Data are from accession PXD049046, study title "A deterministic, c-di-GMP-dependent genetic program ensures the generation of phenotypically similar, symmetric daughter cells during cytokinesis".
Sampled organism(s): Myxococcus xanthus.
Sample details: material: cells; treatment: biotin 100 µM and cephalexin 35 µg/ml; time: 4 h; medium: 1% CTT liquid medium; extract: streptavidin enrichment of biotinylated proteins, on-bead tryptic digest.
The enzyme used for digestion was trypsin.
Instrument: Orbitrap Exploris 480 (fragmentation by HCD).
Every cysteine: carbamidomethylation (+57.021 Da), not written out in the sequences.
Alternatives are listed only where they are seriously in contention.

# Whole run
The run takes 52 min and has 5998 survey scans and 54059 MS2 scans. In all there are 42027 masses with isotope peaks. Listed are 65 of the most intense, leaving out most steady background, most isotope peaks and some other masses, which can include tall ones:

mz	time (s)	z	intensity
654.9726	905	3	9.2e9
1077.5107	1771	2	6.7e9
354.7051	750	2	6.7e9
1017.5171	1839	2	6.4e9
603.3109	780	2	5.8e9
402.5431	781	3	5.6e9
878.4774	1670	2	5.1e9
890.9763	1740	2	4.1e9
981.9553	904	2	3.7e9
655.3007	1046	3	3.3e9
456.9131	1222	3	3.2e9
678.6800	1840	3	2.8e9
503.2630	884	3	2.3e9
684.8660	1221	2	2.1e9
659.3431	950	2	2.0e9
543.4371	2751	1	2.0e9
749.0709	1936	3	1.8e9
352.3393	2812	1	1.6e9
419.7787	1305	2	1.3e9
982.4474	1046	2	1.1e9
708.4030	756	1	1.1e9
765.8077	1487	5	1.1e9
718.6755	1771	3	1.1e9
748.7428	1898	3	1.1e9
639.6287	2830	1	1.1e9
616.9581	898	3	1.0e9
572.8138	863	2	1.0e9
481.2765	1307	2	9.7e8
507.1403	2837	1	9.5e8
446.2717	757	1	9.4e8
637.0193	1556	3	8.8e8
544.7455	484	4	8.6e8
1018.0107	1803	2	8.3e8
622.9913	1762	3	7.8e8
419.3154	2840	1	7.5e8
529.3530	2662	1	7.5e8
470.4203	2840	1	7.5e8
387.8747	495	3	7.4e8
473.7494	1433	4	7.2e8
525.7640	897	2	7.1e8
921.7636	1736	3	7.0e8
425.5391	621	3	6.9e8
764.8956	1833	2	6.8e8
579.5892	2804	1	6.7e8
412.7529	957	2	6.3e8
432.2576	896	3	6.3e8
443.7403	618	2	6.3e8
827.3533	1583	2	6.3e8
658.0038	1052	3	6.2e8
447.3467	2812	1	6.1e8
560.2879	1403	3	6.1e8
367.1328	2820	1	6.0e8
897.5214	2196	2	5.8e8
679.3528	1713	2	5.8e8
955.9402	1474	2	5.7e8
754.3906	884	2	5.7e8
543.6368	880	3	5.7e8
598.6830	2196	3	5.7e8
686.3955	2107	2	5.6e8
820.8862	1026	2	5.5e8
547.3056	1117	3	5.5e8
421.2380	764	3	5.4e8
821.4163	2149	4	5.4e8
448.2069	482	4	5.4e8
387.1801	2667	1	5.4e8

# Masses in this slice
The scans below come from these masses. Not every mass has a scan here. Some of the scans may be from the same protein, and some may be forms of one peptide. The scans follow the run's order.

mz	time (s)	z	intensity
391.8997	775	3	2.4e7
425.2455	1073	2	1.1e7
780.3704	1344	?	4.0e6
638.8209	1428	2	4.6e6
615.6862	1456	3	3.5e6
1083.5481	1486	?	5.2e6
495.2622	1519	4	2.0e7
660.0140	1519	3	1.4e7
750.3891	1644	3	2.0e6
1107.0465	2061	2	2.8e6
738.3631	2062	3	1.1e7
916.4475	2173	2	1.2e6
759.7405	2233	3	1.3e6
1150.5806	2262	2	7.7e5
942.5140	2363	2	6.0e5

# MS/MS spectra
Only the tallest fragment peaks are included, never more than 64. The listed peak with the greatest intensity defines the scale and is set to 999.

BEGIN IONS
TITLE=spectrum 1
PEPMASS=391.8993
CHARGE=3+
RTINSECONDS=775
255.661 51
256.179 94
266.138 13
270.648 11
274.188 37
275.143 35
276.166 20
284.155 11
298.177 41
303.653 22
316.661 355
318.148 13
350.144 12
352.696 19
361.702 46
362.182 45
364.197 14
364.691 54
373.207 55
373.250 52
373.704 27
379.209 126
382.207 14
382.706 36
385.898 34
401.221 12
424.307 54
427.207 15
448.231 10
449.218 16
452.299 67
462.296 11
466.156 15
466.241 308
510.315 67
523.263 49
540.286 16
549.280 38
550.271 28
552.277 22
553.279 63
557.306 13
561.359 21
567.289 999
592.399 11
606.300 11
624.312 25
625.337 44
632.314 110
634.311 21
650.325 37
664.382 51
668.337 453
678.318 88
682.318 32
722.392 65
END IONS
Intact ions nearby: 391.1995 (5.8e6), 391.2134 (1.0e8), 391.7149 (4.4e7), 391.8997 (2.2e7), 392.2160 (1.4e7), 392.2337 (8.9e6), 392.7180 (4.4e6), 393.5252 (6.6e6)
Peak annotations: 274.188 y2 | 373.250 y3 | 510.315 y4 | 255.661 y4^2 | 625.337 y5 | 722.392 y6 | 361.702 y6^2 | 256.179 b2 | 452.299 b4 | 664.382 b6 | 401.221 b7^2 | 352.696 y6-18^2 | 424.307 a4 | 385.898 precursor-18^3
Best hit: RVPVPDHVVR [secure]
From: AAA family ATPase (BHS09_33130, A0A4Y6C0X4)

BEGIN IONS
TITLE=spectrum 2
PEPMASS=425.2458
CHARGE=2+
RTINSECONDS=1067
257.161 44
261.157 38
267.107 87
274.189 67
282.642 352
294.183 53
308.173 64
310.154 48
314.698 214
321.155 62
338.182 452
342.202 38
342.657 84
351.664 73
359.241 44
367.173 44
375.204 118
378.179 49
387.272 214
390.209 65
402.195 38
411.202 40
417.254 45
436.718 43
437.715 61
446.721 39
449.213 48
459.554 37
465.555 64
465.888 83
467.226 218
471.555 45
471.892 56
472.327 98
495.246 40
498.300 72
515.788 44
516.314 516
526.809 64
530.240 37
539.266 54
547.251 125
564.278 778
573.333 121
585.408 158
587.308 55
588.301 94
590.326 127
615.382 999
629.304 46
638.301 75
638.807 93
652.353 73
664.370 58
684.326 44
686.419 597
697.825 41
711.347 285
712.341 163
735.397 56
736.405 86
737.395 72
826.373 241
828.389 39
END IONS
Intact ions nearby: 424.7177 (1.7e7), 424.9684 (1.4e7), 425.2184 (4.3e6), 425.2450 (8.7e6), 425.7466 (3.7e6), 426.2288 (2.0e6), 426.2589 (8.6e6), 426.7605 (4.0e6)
Peak annotations: 274.189 y2 | 387.272 y3 | 516.314 y4 | 615.382 y5 | 686.419 y6 | 257.161 y2-17 | 498.300 y4-18 | 342.202 internal VEL
Best hit: YAVELVR [secure]
From: AAA family ATPase (BHS09_33130, A0A4Y6C0X4)
Probable second peptide in the scan: LVAHTGYKDFPEYR, charge 4, m/z 424.72; its peaks: 338.182 y2 | 467.226 y3 | 564.278 y4 | 711.347 y5 | 826.373 y6

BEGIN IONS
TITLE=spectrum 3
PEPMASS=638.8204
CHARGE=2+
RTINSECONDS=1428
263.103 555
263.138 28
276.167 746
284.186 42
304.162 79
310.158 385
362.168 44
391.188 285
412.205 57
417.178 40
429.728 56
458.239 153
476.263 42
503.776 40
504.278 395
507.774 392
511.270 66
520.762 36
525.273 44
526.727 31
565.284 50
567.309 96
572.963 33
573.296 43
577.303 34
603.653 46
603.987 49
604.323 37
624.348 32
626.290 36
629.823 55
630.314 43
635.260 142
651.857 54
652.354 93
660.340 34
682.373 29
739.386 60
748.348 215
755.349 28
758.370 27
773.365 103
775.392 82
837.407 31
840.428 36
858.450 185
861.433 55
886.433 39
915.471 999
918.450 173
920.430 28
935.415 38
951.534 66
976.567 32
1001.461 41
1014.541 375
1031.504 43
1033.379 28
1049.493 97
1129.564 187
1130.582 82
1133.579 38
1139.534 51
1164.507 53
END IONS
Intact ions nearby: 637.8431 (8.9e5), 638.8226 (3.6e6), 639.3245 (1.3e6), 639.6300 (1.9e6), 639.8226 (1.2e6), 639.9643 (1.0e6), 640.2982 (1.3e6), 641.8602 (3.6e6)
Peak annotations: 276.167 y2 | 504.278 y4 | 858.450 y5 | 429.728 y5^2 | 915.471 y6 | 458.239 y6^2 | 1014.541 y7 | 507.774 y7^2 | 1129.564 y8 | 565.284 y8^2 | 263.103 b2 | 362.168 b3 | 773.365 b5 | 755.349 b5-18 | 630.314 precursor-17^2 | 511.270 internal VGK[Biotin]
Best hit: FDVGK[Biotin]IDTR [probable]
From: 3-oxoacyl-[acyl-carrier-protein] synthase 2 (fabF, A0A7Y4IFT2)

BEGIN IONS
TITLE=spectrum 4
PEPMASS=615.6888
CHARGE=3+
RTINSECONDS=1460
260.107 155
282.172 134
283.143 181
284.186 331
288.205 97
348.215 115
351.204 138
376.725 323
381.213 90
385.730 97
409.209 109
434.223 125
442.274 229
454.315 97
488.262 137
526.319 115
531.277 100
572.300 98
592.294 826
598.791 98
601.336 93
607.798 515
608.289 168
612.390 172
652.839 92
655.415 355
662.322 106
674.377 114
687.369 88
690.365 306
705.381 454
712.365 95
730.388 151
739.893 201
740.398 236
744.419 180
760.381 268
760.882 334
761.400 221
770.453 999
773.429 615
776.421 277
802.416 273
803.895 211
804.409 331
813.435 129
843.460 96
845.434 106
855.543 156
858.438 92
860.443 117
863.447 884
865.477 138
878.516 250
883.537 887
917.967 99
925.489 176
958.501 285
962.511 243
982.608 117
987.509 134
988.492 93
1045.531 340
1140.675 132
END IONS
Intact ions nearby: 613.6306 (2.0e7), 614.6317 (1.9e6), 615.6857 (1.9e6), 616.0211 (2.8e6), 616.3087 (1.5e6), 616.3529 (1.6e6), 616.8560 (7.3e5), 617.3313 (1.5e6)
Peak annotations: 434.223 y4 | 592.294 y6 | 705.381 y7 | 776.421 y8 | 863.447 y9 | 962.511 y10 | 454.315 b4 | 612.390 b6 | 770.453 b8 | 385.730 b8^2 | 883.537 b9 | 442.274 b9^2 | 982.608 b10 | 1140.675 b12 | 687.369 y7-18 | 845.434 y9-18 | 348.215 b7-18^2 | 376.725 b8-18^2 | 526.319 b11-18^2 | 855.543 a9
Best hit: RVVVTGTGLVSALGTGTEK [secure]
From: 3-oxoacyl-[acyl-carrier-protein] synthase 2 (fabF, A0A7Y4IFT2)

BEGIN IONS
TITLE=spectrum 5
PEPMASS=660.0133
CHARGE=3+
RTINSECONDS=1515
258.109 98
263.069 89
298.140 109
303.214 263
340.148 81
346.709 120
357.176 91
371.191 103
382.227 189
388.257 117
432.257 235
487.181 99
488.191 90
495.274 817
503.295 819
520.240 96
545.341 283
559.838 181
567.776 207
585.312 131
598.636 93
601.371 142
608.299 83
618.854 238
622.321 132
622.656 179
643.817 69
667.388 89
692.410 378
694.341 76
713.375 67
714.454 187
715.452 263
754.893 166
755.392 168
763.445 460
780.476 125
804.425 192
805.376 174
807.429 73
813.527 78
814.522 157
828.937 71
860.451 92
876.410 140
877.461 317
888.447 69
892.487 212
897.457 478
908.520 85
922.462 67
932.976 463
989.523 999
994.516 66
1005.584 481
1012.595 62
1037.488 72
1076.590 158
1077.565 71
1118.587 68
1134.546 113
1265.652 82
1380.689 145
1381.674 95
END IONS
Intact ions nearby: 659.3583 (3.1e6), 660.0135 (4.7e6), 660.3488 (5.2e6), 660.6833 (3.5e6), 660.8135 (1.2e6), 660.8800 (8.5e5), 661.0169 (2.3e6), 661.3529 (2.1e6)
Peak annotations: 303.214 y2 | 432.257 y3 | 545.341 y4 | 692.410 y5 | 346.709 y5^2 | 763.445 y6 | 382.227 y6^2 | 892.487 y7 | 495.274 y8^2 | 1118.587 y9 | 1265.652 y10 | 1380.689 y11 | 754.893 y12^2 | 804.425 y13^2 | 897.457 y15^2 | 598.636 y15^3 | 932.976 y16^2 | 622.321 y16^3 | 371.191 b4 | 860.451 b8 | 608.299 b11^2 | 643.817 b12^2 | 888.447 y15-18^2 | 989.523 precursor^2 | 258.109 internal AGE | 298.140 internal PEA | 357.176 internal AGEV | 520.240 internal KDFE | 622.656 y16^3+i | 755.392 y12^2+i
Best hit: IAGEVKDFEPEAFIEKR [secure]
From: 3-oxoacyl-[acyl-carrier-protein] synthase 2 (fabF, A0A7Y4IFT2)

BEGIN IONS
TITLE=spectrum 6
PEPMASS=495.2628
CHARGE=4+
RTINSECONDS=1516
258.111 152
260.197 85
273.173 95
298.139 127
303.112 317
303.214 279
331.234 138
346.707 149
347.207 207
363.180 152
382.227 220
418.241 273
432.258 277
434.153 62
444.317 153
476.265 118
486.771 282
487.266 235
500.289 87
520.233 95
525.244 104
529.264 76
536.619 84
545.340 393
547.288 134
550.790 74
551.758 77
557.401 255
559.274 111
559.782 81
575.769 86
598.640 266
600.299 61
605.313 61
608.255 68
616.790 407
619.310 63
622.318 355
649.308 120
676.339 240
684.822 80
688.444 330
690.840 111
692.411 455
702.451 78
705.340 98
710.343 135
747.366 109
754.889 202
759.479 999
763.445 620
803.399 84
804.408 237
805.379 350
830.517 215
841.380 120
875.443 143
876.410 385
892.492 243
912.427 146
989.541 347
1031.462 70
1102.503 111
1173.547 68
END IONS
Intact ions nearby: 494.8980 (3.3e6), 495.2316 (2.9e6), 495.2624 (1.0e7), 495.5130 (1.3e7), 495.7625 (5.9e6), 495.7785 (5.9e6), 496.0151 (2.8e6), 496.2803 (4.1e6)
Same neutral mass as scan 5, in a different charge state and at about the same time. Shared peaks include that scan's y5, y5^2, y6, y6^2, y7, y12^2, y15^3 and y16^3.
Peak annotations: 303.214 y2 | 432.258 y3 | 545.340 y4 | 273.173 y4^2 | 692.411 y5 | 346.707 y5^2 | 763.445 y6 | 382.227 y6^2 | 892.492 y7 | 989.541 y8 | 690.840 y11^2 | 754.889 y12^2 | 536.619 y13^3 | 598.640 y15^3 | 622.318 y16^3 | 550.790 y9-18^2 | 258.111 internal AGE | 298.139 internal PEA
Best hit: IAGEVKDFEPEAFIEKR [secure]
From: 3-oxoacyl-[acyl-carrier-protein] synthase 2 (fabF, A0A7Y4IFT2)
Probable second peptide in the scan: CAAMILALK, charge 2, m/z 495.78; its peaks: 260.197 y2 | 303.112 b3 | 331.234 y3 | 434.153 b4 | 444.317 y4 | 557.401 y5 | 688.444 y6 | 759.479 y7 | 830.517 y8

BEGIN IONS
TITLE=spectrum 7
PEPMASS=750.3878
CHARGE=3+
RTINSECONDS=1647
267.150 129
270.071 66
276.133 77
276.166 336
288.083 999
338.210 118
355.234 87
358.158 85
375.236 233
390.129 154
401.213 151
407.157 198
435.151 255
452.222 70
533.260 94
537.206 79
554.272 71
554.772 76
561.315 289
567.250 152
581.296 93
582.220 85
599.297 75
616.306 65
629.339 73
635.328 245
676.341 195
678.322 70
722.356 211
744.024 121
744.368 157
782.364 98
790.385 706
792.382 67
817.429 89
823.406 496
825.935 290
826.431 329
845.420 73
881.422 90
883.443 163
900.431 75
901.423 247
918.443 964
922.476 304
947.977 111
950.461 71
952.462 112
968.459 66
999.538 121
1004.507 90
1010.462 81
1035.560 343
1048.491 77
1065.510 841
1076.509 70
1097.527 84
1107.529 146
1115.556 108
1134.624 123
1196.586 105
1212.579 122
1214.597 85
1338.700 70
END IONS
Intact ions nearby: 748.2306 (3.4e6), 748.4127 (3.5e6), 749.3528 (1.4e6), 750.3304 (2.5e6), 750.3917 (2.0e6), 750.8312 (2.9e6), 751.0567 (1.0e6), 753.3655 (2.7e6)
Peak annotations: 401.213 y3 | 635.328 y5 | 722.356 y6 | 823.406 y7 | 922.476 y8 | 1035.560 y9 | 1134.624 y10 | 1338.700 y12 | 825.935 y15^2 | 883.443 y16^2 | 947.977 y17^2 | 1004.507 y18^2 | 355.234 b3 | 599.297 b5 | 968.459 b9 | 1115.556 b10 | 1214.597 b11 | 817.429 y15-17^2 | 338.210 b3-17 | 581.296 b5-18 | 792.382 b7-18 | 950.461 b9-18 | 1097.527 b10-18 | 1196.586 b11-18 | 358.158 internal LED | 616.306 internal PNTGFV | 826.431 y15^2+i
Best hit: QLLEDPNTGFVLVTSPHPER [secure]
From: arsenite-transporting ATPase (HNV28_33585, A0A7Y4MV00)
Probable second peptide in the scan: DGDFFQNDWVTR, charge 2, m/z 750.33; its peaks: 276.166 y2 | 288.083 b3 | 375.236 y3 | 435.151 b4 | 561.315 y4 | 582.220 b5 | 676.341 y5 | 790.385 y6 | 918.443 y7 | 1065.510 y8 | 1212.579 y9

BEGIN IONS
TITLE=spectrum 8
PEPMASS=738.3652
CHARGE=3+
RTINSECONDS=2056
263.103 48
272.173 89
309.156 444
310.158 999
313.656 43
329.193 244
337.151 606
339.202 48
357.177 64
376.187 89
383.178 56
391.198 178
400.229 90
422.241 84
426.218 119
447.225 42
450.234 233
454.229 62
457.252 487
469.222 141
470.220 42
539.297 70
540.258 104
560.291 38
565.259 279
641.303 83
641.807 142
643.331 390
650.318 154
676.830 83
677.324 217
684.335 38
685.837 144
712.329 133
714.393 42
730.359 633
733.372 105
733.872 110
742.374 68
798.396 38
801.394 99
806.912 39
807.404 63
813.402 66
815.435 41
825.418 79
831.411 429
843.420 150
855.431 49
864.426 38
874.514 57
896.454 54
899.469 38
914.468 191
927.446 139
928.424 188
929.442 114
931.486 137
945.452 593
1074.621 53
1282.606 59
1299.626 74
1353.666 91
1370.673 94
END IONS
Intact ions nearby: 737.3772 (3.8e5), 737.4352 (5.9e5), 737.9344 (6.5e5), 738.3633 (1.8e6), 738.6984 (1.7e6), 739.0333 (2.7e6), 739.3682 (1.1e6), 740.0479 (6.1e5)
Peak annotations: 272.173 y2 | 329.193 y3 | 400.229 y4 | 457.252 y5 | 643.331 y6 | 730.359 y7 | 831.411 y8 | 945.452 y9 | 1299.626 y10 | 650.318 y10^2 | 1370.673 y11 | 685.837 y11^2 | 843.420 b8 | 914.468 b9 | 742.374 b12^2 | 313.656 y6-17^2 | 357.177 y7-17^2 | 813.402 y8-18 | 927.446 y9-18 | 928.424 y9-17 | 1282.606 y10-17 | 641.303 y10-18^2 | 641.807 y10-17^2 | 676.830 y11-18^2 | 677.324 y11-17^2 | 733.872 y12-17^2 | 806.912 y13-18^2 | 807.404 y13-17^2 | 864.426 y14-18^2 | 337.151 b4-18 | 450.234 b5-18 | 565.259 b6-18 | 712.329 b7-18 | 825.418 b8-18 | 896.454 b9-18 | 733.372 b12-18^2 | 815.435 a8 | 263.103 internal DF | 339.202 internal PGAL | 376.187 internal LDF | 426.218 internal AK[Biotin] | 447.225 internal ALDF | 454.229 internal PGALD | 469.222 internal K[Biotin]N | 539.297 internal IAK[Biotin] | 540.258 internal AK[Biotin]N
Best hit: EPGALDFIAK[Biotin]NTSWGAGPR [probable]
From: AAA family ATPase (BHS09_33130, A0A4Y6C0X4)

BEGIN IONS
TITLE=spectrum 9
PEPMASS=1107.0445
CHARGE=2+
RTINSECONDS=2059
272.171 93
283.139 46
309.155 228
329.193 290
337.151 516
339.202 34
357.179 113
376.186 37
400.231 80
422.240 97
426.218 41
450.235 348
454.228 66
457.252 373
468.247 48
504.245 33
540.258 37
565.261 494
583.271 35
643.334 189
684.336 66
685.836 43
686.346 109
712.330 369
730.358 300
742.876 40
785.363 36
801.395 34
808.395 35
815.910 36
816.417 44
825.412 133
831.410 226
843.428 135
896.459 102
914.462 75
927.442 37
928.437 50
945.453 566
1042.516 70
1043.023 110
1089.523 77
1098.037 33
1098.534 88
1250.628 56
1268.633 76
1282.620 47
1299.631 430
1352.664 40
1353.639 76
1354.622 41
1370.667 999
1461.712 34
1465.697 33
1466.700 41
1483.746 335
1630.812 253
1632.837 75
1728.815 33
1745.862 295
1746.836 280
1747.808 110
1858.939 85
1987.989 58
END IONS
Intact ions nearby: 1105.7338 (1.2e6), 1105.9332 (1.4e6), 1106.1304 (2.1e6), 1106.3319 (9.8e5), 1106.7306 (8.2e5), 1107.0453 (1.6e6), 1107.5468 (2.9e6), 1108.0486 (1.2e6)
Same neutral mass as scan 8, at another charge and at about the same time. The peaks in common include scan 8's y5, y6, y7, y8, y9, y10, y11 and y11^2.
Peak annotations: 272.171 y2 | 329.193 y3 | 400.231 y4 | 457.252 y5 | 643.334 y6 | 730.358 y7 | 831.410 y8 | 945.453 y9 | 1299.631 y10 | 1370.667 y11 | 685.836 y11^2 | 1630.812 y13 | 815.910 y13^2 | 1745.862 y14 | 1858.939 y15 | 1042.516 y18^2 | 468.247 b5 | 583.271 b6 | 843.428 b8 | 914.462 b9 | 1268.633 b10 | 1483.746 b12 | 927.442 y9-18 | 928.437 y9-17 | 1352.664 y11-18 | 1353.639 y11-17 | 1728.815 y14-17 | 337.151 b4-18 | 450.235 b5-18 | 565.261 b6-18 | 712.330 b7-18 | 825.412 b8-18 | 896.459 b9-18 | 1250.628 b10-18 | 1465.697 b12-18 | 1466.700 b12-17 | 1098.037 precursor-18^2 | 1098.534 precursor-17^2 | 283.139 internal GAGP | 339.202 internal PGAL | 357.179 internal GALD | 376.186 internal LDF | 426.218 internal AK[Biotin] | 454.228 internal PGALD | 540.258 internal AK[Biotin]N | 816.417 y13^2+i | 1043.023 y18^2+i
Best hit: EPGALDFIAK[Biotin]NTSWGAGPR [probable]
From: AAA family ATPase (BHS09_33130, A0A4Y6C0X4)

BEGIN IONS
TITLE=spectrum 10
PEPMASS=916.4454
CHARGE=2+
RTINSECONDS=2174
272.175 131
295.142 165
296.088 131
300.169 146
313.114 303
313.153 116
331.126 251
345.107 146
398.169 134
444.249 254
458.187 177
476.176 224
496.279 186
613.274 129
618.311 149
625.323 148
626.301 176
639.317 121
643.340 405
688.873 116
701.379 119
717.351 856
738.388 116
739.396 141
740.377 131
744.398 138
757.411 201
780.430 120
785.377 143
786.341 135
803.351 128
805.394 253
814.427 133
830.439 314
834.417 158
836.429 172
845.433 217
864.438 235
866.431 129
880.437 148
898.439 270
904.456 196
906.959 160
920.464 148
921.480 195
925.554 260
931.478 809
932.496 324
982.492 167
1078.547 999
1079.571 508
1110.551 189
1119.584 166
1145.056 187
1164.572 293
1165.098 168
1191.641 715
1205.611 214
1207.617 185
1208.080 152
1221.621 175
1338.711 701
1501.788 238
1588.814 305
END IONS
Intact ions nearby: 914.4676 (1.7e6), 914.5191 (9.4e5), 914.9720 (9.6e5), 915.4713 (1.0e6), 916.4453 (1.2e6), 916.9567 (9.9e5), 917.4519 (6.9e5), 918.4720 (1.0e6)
Peak annotations: 717.351 y6 | 830.439 y7 | 931.478 y8 | 1078.547 y9 | 1191.641 y10 | 1338.711 y11 | 1501.788 y12 | 1588.814 y13 | 331.126 b3 | 313.114 b3-18 | 476.176 b4-18 | 398.169 internal SYF
Best hit: DQSYFLFTLGQDELR [secure]
From: tRNA-specific 2-thiouridylase MnmA (mnmA, Q1D6N0)

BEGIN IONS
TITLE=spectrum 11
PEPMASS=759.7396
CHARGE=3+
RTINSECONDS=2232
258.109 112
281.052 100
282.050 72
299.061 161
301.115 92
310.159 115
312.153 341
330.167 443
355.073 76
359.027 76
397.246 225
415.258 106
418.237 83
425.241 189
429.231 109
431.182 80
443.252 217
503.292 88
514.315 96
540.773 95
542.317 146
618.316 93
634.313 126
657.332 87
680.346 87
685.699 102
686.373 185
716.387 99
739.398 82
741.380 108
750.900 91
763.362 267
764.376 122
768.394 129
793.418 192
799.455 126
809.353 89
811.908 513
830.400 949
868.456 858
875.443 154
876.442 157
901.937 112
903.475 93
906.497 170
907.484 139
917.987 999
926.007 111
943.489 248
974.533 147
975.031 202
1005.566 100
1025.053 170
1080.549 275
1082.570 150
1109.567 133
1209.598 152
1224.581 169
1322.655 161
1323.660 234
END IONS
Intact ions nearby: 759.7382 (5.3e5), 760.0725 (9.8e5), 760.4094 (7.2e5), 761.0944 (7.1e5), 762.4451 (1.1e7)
Peak annotations: 503.292 y5 | 618.316 y6 | 830.400 y8 | 943.489 y9 | 1080.549 y10 | 540.773 y10^2 | 1209.598 y11 | 1322.655 y12 | 768.394 y14^2 | 811.908 y15^2 | 868.456 y16^2 | 917.987 y17^2 | 974.533 y18^2 | 1025.053 y19^2 | 1082.570 y20^2 | 330.167 b3 | 443.252 b4 | 542.317 b5 | 312.153 b3-18 | 425.241 b4-18 | 415.258 a4 | 975.031 y18^2+i | 1323.660 y12+i
Best hit: LDTIVLSNVLEHIPDDASAVR [secure]
From: SAM-dependent methyltransferase (BHS09_05280, A0AAE6FW57)

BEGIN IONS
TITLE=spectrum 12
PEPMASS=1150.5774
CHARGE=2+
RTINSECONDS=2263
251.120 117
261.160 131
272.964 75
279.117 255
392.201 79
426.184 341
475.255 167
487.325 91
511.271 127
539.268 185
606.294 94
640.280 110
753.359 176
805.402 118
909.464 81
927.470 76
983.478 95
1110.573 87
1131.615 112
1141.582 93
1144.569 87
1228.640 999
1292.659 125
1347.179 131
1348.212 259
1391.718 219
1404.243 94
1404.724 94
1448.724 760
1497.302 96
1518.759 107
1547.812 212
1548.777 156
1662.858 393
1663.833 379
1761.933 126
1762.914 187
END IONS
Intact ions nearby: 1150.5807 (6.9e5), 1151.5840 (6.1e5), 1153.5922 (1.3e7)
Peak annotations: 487.325 y4 | 1228.640 y11 | 1391.718 y12 | 1448.724 y13 | 1547.812 y14 | 279.117 b2 | 426.184 b3 | 539.268 b4 | 753.359 b6 | 909.464 b8 | 251.120 a2 | 511.271 a4 | 1141.582 precursor-18^2 | 261.160 internal FL | 392.201 internal MFL | 475.255 internal FLVD
Best hit: FMFLVDVGYPTADEEVQIVK [probable]
From: AAA family ATPase (BHS09_33130, A0A4Y6C0X4)

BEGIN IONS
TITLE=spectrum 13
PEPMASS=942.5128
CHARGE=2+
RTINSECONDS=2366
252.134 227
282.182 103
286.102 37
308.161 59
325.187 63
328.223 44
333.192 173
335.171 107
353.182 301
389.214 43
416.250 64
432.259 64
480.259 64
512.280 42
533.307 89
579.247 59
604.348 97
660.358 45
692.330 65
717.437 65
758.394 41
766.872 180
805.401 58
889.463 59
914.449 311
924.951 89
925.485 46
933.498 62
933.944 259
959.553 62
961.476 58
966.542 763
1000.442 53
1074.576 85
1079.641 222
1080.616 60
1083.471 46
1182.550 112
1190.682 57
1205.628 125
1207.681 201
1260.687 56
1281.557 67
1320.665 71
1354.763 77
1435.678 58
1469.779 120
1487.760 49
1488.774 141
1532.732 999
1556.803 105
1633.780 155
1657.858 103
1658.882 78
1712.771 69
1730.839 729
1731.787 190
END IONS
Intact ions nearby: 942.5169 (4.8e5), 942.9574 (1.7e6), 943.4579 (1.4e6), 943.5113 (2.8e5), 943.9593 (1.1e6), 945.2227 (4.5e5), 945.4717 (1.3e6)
Peak annotations: 480.259 y4 | 966.542 y8 | 1079.641 y9 | 1207.681 y10 | 604.348 y10^2 | 1354.763 y11 | 1469.779 y12 | 1556.803 y13 | 1657.858 y14 | 328.223 b3 | 805.401 b7 | 512.280 b5-18 | 933.498 precursor-18^2
Best hit: LLTSDFQLPLYLYAAR [secure]
From: PD-(D/E)XK endonuclease-like domain-containing protein (BHS09_12570, A0AAE6FYP3)
Probable second peptide in the scan: GPPTPDDMDELLATVWK, charge 2, m/z 942.95; its peaks: 252.134 b3 | 333.192 y2 | 353.182 b4 | 432.259 y3 | 533.307 y4 | 959.553 y8 | 1205.628 y10 | 1435.678 y12 | 1532.732 y13 | 1633.780 y14 | 1730.839 y15

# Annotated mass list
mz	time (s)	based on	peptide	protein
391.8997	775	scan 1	RVPVPDHVVR	AAA family ATPase (A0A4Y6C0X4)
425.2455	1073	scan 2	YAVELVR	AAA family ATPase (A0A4Y6C0X4)
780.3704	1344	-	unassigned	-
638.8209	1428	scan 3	FDVGK[Biotin]IDTR	fabF
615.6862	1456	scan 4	RVVVTGTGLVSALGTGTEK	fabF
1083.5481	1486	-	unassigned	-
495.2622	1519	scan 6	IAGEVKDFEPEAFIEKR	fabF
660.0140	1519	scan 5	IAGEVKDFEPEAFIEKR	fabF
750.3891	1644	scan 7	QLLEDPNTGFVLVTSPHPER	arsenite-transporting ATPase (A0A7Y4MV00)
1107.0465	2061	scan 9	EPGALDFIAK[Biotin]NTSWGAGPR	AAA family ATPase (A0A4Y6C0X4)
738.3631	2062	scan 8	EPGALDFIAK[Biotin]NTSWGAGPR	AAA family ATPase (A0A4Y6C0X4)
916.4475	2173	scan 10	DQSYFLFTLGQDELR	mnmA
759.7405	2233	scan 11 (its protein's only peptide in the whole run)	LDTIVLSNVLEHIPDDASAVR	SAM-dependent methyltransferase (A0AAE6FW57) (rests on one peptide)
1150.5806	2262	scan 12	FMFLVDVGYPTADEEVQIVK	AAA family ATPase (A0A4Y6C0X4)
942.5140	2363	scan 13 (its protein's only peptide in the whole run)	LLTSDFQLPLYLYAAR	PD-(D/E)XK endonuclease-like domain-containing protein (A0AAE6FYP3) (rests on one peptide)

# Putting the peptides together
- Scans 1, 2, 8, 9 and 12: 4 peptides of AAA family ATPase (BHS09_33130, A0A4Y6C0X4). These scans cover residues 191-210, 238-254 and 260-278 of its 342 residues.
- Scans 3, 4, 5 and 6: 3 peptides of 3-oxoacyl-[acyl-carrier-protein] synthase 2 (fabF, A0A7Y4IFT2). These scans cover residues 5-23 and 41-66 of its 417 residues.